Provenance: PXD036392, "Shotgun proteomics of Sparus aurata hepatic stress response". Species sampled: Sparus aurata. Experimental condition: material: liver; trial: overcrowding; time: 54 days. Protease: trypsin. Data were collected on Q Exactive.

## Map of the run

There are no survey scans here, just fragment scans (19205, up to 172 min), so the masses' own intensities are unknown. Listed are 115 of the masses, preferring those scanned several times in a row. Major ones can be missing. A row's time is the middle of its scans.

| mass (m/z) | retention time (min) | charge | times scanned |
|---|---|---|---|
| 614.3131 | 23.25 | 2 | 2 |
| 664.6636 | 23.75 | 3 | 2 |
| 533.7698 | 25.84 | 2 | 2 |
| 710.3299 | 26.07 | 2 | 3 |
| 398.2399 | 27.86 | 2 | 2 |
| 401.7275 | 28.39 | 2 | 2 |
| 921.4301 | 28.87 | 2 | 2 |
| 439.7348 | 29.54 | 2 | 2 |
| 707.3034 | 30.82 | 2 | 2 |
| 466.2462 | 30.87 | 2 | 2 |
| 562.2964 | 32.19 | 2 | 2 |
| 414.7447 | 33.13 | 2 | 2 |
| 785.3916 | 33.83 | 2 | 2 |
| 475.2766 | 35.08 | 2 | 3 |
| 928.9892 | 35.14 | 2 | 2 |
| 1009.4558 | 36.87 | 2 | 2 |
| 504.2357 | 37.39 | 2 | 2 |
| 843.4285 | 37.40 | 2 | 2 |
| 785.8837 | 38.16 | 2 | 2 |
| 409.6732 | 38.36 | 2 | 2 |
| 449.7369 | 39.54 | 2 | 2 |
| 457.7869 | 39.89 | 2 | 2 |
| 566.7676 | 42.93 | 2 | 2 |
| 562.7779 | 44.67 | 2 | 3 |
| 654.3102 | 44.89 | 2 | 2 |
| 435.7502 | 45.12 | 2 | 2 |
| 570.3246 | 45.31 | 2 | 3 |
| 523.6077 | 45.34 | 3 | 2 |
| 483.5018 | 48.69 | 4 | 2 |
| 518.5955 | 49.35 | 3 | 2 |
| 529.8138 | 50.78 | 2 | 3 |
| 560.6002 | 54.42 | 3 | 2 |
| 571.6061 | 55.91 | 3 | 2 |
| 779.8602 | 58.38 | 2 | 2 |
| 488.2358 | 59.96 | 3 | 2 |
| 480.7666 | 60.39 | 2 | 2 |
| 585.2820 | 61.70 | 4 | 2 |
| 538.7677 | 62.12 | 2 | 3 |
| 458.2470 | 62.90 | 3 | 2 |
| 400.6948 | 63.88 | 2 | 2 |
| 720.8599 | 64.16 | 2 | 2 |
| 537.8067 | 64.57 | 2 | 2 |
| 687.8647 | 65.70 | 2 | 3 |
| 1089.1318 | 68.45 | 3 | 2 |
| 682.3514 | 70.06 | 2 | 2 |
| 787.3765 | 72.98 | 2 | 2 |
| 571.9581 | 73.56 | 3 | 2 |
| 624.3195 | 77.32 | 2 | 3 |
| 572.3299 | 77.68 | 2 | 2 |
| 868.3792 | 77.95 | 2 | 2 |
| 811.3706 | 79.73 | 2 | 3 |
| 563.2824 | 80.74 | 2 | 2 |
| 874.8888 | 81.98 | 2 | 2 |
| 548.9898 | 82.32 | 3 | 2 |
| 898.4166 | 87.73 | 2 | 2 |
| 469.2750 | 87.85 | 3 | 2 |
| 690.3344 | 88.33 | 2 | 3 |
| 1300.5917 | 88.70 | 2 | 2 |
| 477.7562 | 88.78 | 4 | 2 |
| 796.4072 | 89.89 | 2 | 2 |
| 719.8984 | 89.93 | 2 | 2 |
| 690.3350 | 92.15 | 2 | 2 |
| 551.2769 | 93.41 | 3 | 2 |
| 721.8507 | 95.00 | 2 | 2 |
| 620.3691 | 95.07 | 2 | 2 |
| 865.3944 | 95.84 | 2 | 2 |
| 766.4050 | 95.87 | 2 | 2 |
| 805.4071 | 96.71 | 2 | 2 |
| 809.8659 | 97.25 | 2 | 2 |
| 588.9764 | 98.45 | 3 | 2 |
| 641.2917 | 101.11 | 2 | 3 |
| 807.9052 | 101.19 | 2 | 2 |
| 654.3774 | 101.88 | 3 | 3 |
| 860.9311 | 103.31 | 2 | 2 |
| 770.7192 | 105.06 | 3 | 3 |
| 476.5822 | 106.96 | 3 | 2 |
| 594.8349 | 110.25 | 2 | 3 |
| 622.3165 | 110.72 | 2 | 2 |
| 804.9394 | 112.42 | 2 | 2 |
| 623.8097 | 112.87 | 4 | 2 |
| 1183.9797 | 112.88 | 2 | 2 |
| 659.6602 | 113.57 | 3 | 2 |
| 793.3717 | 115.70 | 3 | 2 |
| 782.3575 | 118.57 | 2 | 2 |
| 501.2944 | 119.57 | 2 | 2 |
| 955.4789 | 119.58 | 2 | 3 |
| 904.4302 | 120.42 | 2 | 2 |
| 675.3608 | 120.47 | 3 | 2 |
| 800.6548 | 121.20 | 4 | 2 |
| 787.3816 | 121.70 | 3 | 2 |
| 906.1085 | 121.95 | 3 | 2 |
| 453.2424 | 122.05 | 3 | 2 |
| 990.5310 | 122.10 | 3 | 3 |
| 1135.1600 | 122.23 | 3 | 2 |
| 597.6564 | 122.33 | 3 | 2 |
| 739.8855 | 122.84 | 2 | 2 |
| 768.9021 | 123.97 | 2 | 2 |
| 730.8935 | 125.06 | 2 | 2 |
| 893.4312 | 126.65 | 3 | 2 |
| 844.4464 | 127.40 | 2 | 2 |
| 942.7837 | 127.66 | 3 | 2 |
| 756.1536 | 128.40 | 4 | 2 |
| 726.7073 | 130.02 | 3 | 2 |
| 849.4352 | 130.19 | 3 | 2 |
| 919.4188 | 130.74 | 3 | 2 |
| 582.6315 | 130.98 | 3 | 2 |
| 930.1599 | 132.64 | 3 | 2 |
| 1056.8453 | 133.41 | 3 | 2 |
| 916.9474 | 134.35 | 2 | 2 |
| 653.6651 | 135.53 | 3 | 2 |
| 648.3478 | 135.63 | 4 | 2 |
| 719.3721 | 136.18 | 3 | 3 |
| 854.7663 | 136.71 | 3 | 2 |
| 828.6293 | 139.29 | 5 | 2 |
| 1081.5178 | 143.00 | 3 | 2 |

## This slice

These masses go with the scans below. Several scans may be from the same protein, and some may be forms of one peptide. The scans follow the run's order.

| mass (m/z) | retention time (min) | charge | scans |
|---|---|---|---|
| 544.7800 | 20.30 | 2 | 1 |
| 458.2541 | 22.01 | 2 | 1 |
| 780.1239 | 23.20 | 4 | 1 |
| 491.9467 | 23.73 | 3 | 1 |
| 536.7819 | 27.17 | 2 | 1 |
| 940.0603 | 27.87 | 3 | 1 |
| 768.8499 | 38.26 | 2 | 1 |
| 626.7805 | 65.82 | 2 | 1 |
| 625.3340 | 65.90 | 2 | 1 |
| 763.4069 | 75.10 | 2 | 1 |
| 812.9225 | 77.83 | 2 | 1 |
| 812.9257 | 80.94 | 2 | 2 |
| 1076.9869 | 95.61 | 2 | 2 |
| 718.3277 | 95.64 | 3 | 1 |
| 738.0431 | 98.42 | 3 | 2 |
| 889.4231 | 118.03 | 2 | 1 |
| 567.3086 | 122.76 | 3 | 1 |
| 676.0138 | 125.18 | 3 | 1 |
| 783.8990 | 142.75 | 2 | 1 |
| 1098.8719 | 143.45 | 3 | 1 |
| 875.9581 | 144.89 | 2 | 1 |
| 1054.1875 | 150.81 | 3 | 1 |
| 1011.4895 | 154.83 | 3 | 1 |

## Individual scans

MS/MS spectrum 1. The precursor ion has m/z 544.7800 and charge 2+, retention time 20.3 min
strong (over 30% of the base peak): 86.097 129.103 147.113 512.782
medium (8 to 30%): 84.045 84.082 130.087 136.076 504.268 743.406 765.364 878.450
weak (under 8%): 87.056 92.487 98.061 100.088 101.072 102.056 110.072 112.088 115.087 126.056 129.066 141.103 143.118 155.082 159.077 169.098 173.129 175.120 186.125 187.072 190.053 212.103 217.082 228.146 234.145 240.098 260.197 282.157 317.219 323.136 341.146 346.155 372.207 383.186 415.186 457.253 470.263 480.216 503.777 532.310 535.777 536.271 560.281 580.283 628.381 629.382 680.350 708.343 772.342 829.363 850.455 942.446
Assignment: (+42.01)-M(+15.99)RPNSQGLK, secure, 99%
Marked peaks: immonium Q-NH3 (84.045), immonium K-NH3 (84.082), immonium L/I (86.097), immonium N (87.056), immonium Q (101.072), immonium R-NH3 (112.088), y1-H2O+ (129.103), y1-NH3+ (130.087), y1+ (147.113), b1+ (190.053), y2+ (260.197), b2-CH4SO+ (282.157), y3+ (317.219), b2+ (346.155), y7++ (372.207), b7++ (415.186), p-CH4SO++ (512.782), y5+ (532.310), p-H2O++ (535.777), p-NH3++ (536.271), b5-CH4SO+ (580.283), b6-CH4SO+ (708.343), y7+ (743.406), b7-CH4SO+ (765.364), b6+ (772.342), b7+ (829.363), b8-CH4SO+ (878.450), b8+ (942.446)

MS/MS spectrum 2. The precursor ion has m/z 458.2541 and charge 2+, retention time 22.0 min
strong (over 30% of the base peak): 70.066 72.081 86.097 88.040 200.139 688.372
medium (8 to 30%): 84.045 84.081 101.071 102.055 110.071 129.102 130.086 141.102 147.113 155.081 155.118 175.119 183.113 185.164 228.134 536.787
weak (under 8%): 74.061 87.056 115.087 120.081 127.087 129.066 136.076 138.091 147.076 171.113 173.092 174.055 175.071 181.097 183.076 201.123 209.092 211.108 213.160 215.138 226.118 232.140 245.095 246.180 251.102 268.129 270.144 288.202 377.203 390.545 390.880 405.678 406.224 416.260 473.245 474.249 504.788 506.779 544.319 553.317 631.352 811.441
Assignment: NLGSQQIR, probable, 95%
Marked peaks: immonium Q-NH3 (84.045), immonium L/I (86.097), a1+ (87.056), immonium Q (101.071), y1+ (175.119), a2+ (200.139), b2-NH3+ (211.108), b2+ (228.134), b3-NH3+ (268.129), y2+ (288.202), y3+ (416.260), y4+ (544.319), y5+ (631.352), y6+ (688.372)

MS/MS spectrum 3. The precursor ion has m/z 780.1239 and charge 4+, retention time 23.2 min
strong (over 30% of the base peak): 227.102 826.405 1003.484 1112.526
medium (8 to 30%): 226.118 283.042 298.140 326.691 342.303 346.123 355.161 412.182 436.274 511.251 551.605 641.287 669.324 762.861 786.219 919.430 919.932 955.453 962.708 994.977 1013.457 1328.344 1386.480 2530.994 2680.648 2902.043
Assignment: PEANTAGKDEVPAGEPAGEPAEERRPEGEK, probable, 90%
Marked peaks: PAG internal (226.118), b2+ (227.102), b3+ (298.140), PAGE internal (355.161), b4+ (412.182), b7+ (641.287), b14++ (669.324), y15++ (826.405), y17++ (919.430), y17++ isotope (919.932), b21++ (994.977), y19++ (1003.484), b10+ (1013.457), b11+ (1112.526)

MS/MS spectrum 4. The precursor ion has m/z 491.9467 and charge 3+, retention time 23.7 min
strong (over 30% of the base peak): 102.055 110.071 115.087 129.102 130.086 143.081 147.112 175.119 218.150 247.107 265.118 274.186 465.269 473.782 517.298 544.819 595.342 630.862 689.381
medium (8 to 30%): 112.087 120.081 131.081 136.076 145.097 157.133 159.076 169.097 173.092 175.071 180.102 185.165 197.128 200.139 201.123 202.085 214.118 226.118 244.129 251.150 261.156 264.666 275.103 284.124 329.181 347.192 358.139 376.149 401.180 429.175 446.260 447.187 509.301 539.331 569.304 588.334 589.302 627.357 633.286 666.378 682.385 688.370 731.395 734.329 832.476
Assignment: AAAATAAPPGRPPAVR, secure, 99%
Marked peaks: immonium R-NH3 (112.087), a2+ (115.087), b2+ (143.081), y1+ (175.119), b3+ (214.118), AAT-H2O internal (226.118), AAT internal (244.129), y2+ (274.186), y9-NH3++ (465.269), y9++ (473.782), y10++ (509.301), y5+ (539.331), y11++ (544.819), y12++ (595.342), y13++ (630.862), y14++ (666.378), y8-NH3+ (832.476)

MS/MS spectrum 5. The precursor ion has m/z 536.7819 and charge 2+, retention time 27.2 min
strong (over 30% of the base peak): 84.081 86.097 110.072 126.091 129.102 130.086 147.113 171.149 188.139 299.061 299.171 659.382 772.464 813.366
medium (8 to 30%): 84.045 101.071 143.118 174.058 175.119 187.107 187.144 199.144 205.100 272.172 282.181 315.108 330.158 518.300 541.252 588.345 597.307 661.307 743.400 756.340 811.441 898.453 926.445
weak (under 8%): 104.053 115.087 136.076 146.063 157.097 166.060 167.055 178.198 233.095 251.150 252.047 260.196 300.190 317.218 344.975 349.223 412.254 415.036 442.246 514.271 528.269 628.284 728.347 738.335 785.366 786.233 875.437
Against scan 1, the neutral mass is about 16.00 Da lighter. Recurring here: scan 1's y1+, y2+, y3+ and y7+. Shifted by that mass: scan 1's b1+ to 174.058, b2+ to 330.158, b6+ to 756.340, b7+ to 813.366, b8+ to 926.445.
Assignment: (+42.01)-MRPNSQGLK, secure, 99%
Marked peaks: immonium Q-NH3 (84.045), immonium K-NH3 (84.081), immonium L/I (86.097), immonium Q (101.071), immonium M (104.053), y1-H2O+ (129.102), y1-NH3+ (130.086), a1+ (146.063), y1+ (147.113), b1+ (174.058), y2+ (260.196), QGL internal (299.171), y3-NH3+ (300.190), y3+ (317.218), b2+ (330.158), p-NH3++ (528.269), b4+ (541.252), b5+ (628.284), a6+ (728.347), b6-H2O+ (738.335), y7+ (743.400), b6+ (756.340), a7+ (785.366), b7+ (813.366), a8+ (898.453), b8+ (926.445)

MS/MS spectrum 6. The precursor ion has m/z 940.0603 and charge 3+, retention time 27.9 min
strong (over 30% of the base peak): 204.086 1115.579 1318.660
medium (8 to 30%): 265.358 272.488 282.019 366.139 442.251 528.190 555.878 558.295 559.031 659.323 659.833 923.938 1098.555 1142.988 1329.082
Assignment: unknown

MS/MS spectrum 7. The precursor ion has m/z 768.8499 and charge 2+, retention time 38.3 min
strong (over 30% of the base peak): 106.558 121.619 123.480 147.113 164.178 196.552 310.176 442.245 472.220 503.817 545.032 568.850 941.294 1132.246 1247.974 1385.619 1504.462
Assignment: TNQQMHDMVAAYK, probable, 90%
Marked peaks: y1+ (147.113), y2+ (310.176), b4+ (472.220)

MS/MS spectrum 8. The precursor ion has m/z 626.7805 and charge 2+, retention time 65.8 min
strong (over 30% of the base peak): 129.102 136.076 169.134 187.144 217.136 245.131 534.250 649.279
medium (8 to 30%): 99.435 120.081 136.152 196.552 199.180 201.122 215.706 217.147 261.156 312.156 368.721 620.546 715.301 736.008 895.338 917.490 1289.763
Assignment: LMLDMDGTDNK, secure, 99%
Marked peaks: y1-H2O+ (129.102), a2+ (217.136), b2+ (245.131), y2+ (261.156), y5+ (534.250), y6+ (649.279), y8+ (895.338)

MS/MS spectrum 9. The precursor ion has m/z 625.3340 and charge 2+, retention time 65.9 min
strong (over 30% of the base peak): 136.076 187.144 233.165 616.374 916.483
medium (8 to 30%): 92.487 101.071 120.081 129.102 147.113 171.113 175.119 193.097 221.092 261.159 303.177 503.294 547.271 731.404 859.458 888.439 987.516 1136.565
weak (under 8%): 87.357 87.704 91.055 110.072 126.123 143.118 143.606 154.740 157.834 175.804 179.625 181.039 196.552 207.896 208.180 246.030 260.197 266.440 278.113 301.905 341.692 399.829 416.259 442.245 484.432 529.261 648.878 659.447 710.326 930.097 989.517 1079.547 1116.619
Assignment: LGYGQDLSLQR, probable, 90%
Marked peaks: immonium Q (101.071), immonium Y (136.076), a2+ (143.118), b2+ (171.113), y1+ (175.119), GY-CO internal (193.097), GY internal (221.092), GYG internal (278.113), y2+ (303.177), y3+ (416.259), y4+ (503.294), y5+ (616.374), y6+ (731.404), y7+ (859.458), y8+ (916.483), y9+ (1079.547), y10+ (1136.565)

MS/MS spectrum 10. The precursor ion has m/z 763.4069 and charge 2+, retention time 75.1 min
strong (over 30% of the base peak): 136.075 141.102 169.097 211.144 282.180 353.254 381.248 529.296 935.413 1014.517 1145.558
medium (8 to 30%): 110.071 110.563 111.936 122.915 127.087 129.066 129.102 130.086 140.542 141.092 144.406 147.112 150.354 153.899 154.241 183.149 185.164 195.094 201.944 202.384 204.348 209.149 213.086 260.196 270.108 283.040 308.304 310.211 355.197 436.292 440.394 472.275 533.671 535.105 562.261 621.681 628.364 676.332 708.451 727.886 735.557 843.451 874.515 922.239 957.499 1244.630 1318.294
Assignment: APLVMGNTNVGPDIK, secure, 99%
Marked peaks: y1-H2O+ (129.102), y1-NH3+ (130.086), a2+ (141.102), y1+ (147.112), b2+ (169.097), PL-CO internal (183.149), PL internal (211.144), PD internal (213.086), y2+ (260.196), GPD internal (270.108), b3+ (282.180), PLV internal (310.211), a4+ (353.254), b4+ (381.248), y4+ (472.275), y5+ (529.296), y6+ (628.364), y14++ (727.886), y8+ (843.451), y9+ (957.499), y10+ (1014.517), y11+ (1145.558), y12+ (1244.630)

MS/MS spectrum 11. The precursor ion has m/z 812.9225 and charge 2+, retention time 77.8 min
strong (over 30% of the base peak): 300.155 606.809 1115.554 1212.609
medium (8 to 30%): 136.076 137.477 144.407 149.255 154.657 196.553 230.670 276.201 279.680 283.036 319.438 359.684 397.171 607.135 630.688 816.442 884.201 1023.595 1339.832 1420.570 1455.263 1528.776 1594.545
Assignment: IADLPPSDPSLVDGTK, probable, 90%
Marked peaks: b3+ (300.155), PPSD internal (397.171), y12++ (606.809), y8+ (816.442), y11+ (1115.554), y12+ (1212.609)

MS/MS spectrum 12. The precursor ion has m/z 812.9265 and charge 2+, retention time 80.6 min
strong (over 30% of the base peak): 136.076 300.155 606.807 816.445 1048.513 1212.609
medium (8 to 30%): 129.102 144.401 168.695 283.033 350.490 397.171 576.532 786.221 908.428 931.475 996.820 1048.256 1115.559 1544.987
The same precursor as scan 11, but 3 min later. The peaks in common include scan 11's b3+, y8+, y11+, y12+ and y12++.
Assignment: IADLPPSDPSLVDGTK, probable, 90%
Marked peaks: y1-H2O+ (129.102), b3+ (300.155), PPSD internal (397.171), y12++ (606.807), y8+ (816.445), y9+ (931.475), y11+ (1115.559), y12+ (1212.609)

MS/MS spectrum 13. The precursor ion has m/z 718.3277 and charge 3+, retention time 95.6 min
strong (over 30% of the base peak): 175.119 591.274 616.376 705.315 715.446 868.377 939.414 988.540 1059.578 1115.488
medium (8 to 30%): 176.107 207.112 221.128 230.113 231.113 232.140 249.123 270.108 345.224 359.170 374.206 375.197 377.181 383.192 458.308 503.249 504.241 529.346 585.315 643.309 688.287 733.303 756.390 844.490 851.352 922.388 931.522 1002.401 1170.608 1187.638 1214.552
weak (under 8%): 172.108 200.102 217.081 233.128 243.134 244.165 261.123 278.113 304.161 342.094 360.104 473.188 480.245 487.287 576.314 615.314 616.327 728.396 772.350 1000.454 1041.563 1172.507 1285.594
Assignment: LPGDPYLEDDVAYNSEAER, secure, 99%
Marked peaks: y1+ (175.119), SE internal (217.081), PY-CO internal (233.128), LE internal (243.134), PY internal (261.123), PGD internal (270.108), YN internal (278.113), y2+ (304.161), EDD-H2O internal (342.094), EDD internal (360.104), PYL internal (374.206), y3+ (375.197), b4+ (383.192), LEDD internal (473.188), b5+ (480.245), PYLE internal (503.249), y4+ (504.241), y5+ (591.274), a6+ (615.314), b6+ (643.309), y6-NH3+ (688.287), y6+ (705.315), a7+ (728.396), PYLEDD internal (733.303), b7+ (756.390), y7-NH3+ (851.352), y7+ (868.377), y8-NH3+ (922.388), y8+ (939.414), b9+ (1000.454), b10+ (1115.488), b11+ (1214.552), b12+ (1285.594)

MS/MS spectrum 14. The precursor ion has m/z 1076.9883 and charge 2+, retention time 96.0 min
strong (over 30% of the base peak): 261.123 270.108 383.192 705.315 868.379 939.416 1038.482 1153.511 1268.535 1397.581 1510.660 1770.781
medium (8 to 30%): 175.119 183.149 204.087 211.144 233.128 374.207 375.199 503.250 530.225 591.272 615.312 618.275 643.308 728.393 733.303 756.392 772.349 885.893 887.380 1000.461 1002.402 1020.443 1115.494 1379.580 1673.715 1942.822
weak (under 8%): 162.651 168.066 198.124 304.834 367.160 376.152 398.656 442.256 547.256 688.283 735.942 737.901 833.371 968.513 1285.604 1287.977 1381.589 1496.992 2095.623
Same neutral mass as scan 13, at another charge and at about the same time. Shared peaks include that scan's b10+, b12+, y1+, y3+, y5+, y6+, y7+ and y8+.
Assignment: LPGDPYLEDDVAYNSEAER, secure, 99%
Marked peaks: y1+ (175.119), a2+ (183.149), b2+ (211.144), PY-CO internal (233.128), PY internal (261.123), PGD internal (270.108), PGDP internal (367.160), PYL internal (374.207), y3+ (375.199), DPY internal (376.152), b4+ (383.192), PYLE internal (503.250), PGDPY internal (530.225), y5+ (591.272), a6+ (615.312), PYLED internal (618.275), b6+ (643.308), y6-NH3+ (688.283), y6+ (705.315), a7+ (728.393), PYLEDD internal (733.303), b7+ (756.392), y7+ (868.379), y15++ (885.893), y8+ (939.416), b9+ (1000.461), y18++ (1020.443), y9+ (1038.482), b10+ (1115.494), y10+ (1153.511), y11+ (1268.535), b12+ (1285.604), y12-H2O+ (1379.580), y12+ (1397.581), y13+ (1510.660), y14+ (1673.715), y15+ (1770.781), y17+ (1942.822)

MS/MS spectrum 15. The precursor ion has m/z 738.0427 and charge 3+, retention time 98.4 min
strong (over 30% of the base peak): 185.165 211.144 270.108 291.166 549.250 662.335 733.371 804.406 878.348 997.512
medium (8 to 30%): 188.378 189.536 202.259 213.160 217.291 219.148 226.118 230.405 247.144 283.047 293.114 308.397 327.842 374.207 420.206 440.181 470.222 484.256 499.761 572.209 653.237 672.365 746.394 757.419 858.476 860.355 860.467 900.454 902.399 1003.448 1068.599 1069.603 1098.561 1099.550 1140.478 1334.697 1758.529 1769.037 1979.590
Assignment: VIEYEMLHVTPPMGPNSAVK, probable, 90%
Marked peaks: a2+ (185.165), b2+ (213.160), y7+ (672.365), y9+ (900.454), y10+ (997.512), y11+ (1098.561), y13+ (1334.697)

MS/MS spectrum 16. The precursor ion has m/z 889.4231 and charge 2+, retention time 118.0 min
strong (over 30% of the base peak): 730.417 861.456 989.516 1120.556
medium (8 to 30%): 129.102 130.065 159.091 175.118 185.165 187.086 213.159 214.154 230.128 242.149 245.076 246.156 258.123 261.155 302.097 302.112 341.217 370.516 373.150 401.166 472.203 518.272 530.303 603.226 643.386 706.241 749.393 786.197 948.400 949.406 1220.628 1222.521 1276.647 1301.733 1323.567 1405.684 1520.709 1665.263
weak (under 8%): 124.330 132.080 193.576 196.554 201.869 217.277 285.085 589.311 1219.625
Assignment: AWDEGVMQMSLGQVAR, secure, 99%
Marked peaks: immonium W (159.091), y1+ (175.118), a2+ (230.128), DE internal (245.076), y2+ (246.156), b2+ (258.123), DEG internal (302.097), WD internal (302.112), b3+ (373.150), DEGV internal (401.166), y5+ (530.303), y6+ (643.386), y7+ (730.417), y8+ (861.456), y9+ (989.516), y10+ (1120.556), y11+ (1219.625), y11+ isotope (1220.628), y12+ (1276.647), y13+ (1405.684), y14+ (1520.709)

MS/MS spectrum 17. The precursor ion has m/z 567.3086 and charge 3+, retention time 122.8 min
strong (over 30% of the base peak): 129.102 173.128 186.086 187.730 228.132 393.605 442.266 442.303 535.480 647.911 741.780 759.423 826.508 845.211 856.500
Assignment: LNDPRYDQLPLSIR, outside chance, 30% or something else, favoured, 70%
Marked peaks: b2+ (228.132), y7+ (826.508)

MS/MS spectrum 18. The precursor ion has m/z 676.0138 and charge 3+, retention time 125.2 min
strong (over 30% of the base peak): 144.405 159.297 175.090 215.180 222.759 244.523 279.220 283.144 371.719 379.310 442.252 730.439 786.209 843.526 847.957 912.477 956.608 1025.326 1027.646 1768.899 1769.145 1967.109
Assignment: AMEGAGTDEHALIEILVTR, probable, 90%
Marked peaks: a2+ (175.090), y6+ (730.439), y7+ (843.526), y16++ (847.957), y17++ (912.477), y8+ (956.608), y9+ (1027.646)

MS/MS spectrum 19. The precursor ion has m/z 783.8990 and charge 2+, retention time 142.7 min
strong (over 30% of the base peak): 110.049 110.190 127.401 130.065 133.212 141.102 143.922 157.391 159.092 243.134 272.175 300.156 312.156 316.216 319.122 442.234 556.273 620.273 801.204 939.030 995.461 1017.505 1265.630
Assignment: ELSMLIFLPNDM(+15.99)K, uncertain, 60% or something else, uncertain, 40%
Marked peaks: b2+ (243.134), b3-H2O+ (312.156), b5-H2O+ (556.273), y5+ (620.273)

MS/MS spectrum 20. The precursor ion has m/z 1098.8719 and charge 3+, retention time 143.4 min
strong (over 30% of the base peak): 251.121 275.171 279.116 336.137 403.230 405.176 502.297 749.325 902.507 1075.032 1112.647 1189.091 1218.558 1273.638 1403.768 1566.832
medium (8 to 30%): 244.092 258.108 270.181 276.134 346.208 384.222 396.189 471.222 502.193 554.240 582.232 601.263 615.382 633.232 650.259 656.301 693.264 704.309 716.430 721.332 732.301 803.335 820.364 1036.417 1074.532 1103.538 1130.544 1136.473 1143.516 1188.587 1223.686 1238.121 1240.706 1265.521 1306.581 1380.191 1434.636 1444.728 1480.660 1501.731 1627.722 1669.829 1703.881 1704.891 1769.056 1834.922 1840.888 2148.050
Assignment: MFGAENVAVVEPSEMHYYQPIWTLVGAGAK, secure, 99%
Marked peaks: EN internal (244.092), a2+ (251.121), GAE internal (258.108), VAV internal (270.181), y3+ (275.171), FGA internal (276.134), b2+ (279.116), b3+ (336.137), y4+ (346.208), NVAV internal (384.222), y5+ (403.230), FGAE internal (405.176), y6+ (502.297), PSEMH internal (582.232), y7+ (615.382), b6-NH3+ (633.232), b6+ (650.259), y8+ (716.430), a7+ (721.332), b7-NH3+ (732.301), b7+ (749.325), b8-NH3+ (803.335), b8+ (820.364), y9+ (902.507), y19++ (1074.532), y19++ isotope (1075.032), y11+ (1112.647), y20-NH3++ (1130.544), y21++ (1188.587), y21++ isotope (1189.091), y12-NH3+ (1223.686), y22++ (1238.121), y12+ (1240.706), y23++ (1273.638), y25++ (1380.191), y13+ (1403.768), y26++ (1444.728), y14+ (1566.832), y15+ (1703.881), y15+ isotope (1704.891), y16+ (1834.922), y19+ (2148.050)

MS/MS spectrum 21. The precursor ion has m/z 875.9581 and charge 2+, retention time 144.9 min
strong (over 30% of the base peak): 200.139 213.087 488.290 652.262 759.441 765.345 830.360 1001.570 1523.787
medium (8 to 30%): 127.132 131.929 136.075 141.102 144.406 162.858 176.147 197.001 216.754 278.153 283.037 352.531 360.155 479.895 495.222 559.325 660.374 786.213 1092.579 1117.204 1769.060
Assignment: NIPDFYEIVTAPIMK, secure, 99%
Marked peaks: immonium Y (136.075), a2+ (200.139), PD internal (213.087), y2+ (278.153), PDF internal (360.155), y4+ (488.290), y5+ (559.325), PDFYE internal (652.262), y6+ (660.374), y7+ (759.441), PDFYEI internal (765.345), y9+ (1001.570), y13+ (1523.787)

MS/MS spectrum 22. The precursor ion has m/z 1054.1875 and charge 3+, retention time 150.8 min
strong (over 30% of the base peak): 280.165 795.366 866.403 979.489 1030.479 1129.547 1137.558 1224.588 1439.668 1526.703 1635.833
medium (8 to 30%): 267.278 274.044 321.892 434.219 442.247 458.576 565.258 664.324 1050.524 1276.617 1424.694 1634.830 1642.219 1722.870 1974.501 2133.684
Assignment: KLSDNDATANVFYSPLSISSALAMVMMGAR, secure, 99%
Marked peaks: y4+ (434.219), y5+ (565.258), y6+ (664.324), y7+ (795.366), y8+ (866.403), y9+ (979.489), b10+ (1030.479), y10+ (1050.524), b11+ (1129.547), y11+ (1137.558), y12+ (1224.588), b12+ (1276.617), y14+ (1424.694), b13+ (1439.668), b14+ (1526.703), y16+ (1634.830), y16+ isotope (1635.833)

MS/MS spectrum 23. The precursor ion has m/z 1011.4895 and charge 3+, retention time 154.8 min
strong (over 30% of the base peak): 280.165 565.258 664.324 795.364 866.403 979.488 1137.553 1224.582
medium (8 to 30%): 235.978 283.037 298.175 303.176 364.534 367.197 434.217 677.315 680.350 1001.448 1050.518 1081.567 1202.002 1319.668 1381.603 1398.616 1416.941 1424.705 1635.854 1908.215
Against scan 22, the neutral mass is about 128.09 Da lighter. Shared peaks include that scan's y6+, y7+, y8+, y9+, y10+, y11+, y12+ and y14+. Moved by the same mass: that scan's b11+ to 1001.448 (b10+ here), b14+ to 1398.616 (b13+ here).
Assignment: LSDNDATANVFYSPLSISSALAMVMMGAR, probable, 90%
Marked peaks: SPL-H2O internal (280.165), SPL internal (298.175), y3+ (303.176), y4+ (434.217), y5+ (565.258), y6+ (664.324), y7+ (795.364), y8+ (866.403), y9+ (979.488), b10+ (1001.448), y10+ (1050.518), y11+ (1137.553), y12+ (1224.582), y13-H2O+ (1319.668), b13+ (1398.616), y14+ (1424.705)

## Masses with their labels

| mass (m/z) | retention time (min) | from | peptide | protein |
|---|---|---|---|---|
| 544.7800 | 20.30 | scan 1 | (+42.01)-M(+15.99)RPNSQGLK | TM7SF2 |
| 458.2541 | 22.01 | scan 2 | NLGSQQIR | Xanthine dehydrogenase/oxidase (A0A671YSL1) |
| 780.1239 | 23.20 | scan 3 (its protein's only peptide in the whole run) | PEANTAGKDEVPAGEPAGEPAEERRPEGEK | SLC16A10 (rests on one peptide) |
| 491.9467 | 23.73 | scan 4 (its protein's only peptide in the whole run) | AAAATAAPPGRPPAVR | Dynamin-2 (A0A671X3G6) (rests on one peptide) |
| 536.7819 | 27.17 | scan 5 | (+42.01)-MRPNSQGLK | TM7SF2 |
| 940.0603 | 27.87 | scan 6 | unknown | - |
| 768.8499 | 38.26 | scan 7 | TNQQMHDMVAAYK | ANXA6 |
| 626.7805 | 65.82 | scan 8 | LMLDMDGTDNK | ENO1 |
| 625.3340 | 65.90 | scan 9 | LGYGQDLSLQR | Metalloendopeptidase (A0A671XG76) |
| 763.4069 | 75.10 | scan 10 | APLVMGNTNVGPDIK | Xanthine dehydrogenase/oxidase (A0A671YSL1) |
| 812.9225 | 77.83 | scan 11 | IADLPPSDPSLVDGTK | KYNU |
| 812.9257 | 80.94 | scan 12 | IADLPPSDPSLVDGTK | KYNU |
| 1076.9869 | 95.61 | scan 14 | LPGDPYLEDDVAYNSEAER | Metalloendopeptidase (A0A671XG76) |
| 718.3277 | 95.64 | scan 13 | LPGDPYLEDDVAYNSEAER | Metalloendopeptidase (A0A671XG76) |
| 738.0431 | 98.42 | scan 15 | VIEYEMLHVTPPMGPNSAVK | a variant or close relative of SQOR |
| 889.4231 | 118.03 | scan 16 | AWDEGVMQMSLGQVAR | peptidylprolyl isomerase (A0A671TUY9) |
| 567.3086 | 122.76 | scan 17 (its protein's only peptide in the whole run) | LNDPRYDQLPLSIR (only a guess) | IREB2, if the peptide is right (rests on one peptide) |
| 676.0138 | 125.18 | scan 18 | AMEGAGTDEHALIEILVTR | ANXA6 |
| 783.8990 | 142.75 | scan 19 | ELSMLIFLPNDM(+15.99)K (uncertain) | Serpin B6 (A0A671Z2S5), if the peptide is right |
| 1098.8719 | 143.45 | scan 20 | MFGAENVAVVEPSEMHYYQPIWTLVGAGAK | SQOR |
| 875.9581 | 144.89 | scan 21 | NIPDFYEIVTAPIMK | pyroxd2 |
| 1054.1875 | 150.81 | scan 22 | KLSDNDATANVFYSPLSISSALAMVMMGAR | a variant or close relative of Serpin B6 (A0A671Z2S5) |
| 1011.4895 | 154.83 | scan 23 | LSDNDATANVFYSPLSISSALAMVMMGAR | a variant or close relative of Serpin B6 (A0A671Z2S5) |

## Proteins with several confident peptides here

- Scans 2 and 10: 2 peptides of Xanthine dehydrogenase/oxidase (LOC115577014, A0A671YSL1). These scans cover residues 251-265 and 332-339 of its 1330 residues.
- Scans 7 and 18: 2 peptides of Annexin (ANXA6, A0A671U8B3). These scans cover residues 121-133 and 433-451 of its 679 residues.
- Scans 9, 13 and 14: 2 peptides of Metalloendopeptidase (LOC115586110, A0A671XG76). These scans cover residues 40-58 and 136-146 of its 256 residues.
- Scans 15 and 20: 2 peptides of Sulfide:quinone oxidoreductase, mitochondrial (SQOR, A0A671WFM4) or of its close relatives.
- Scans 22 and 23: 2 peptides of Serpin B6 (LOC115569725, A0A671Z2S5) or of its close relatives. Scan 19 may belong here too.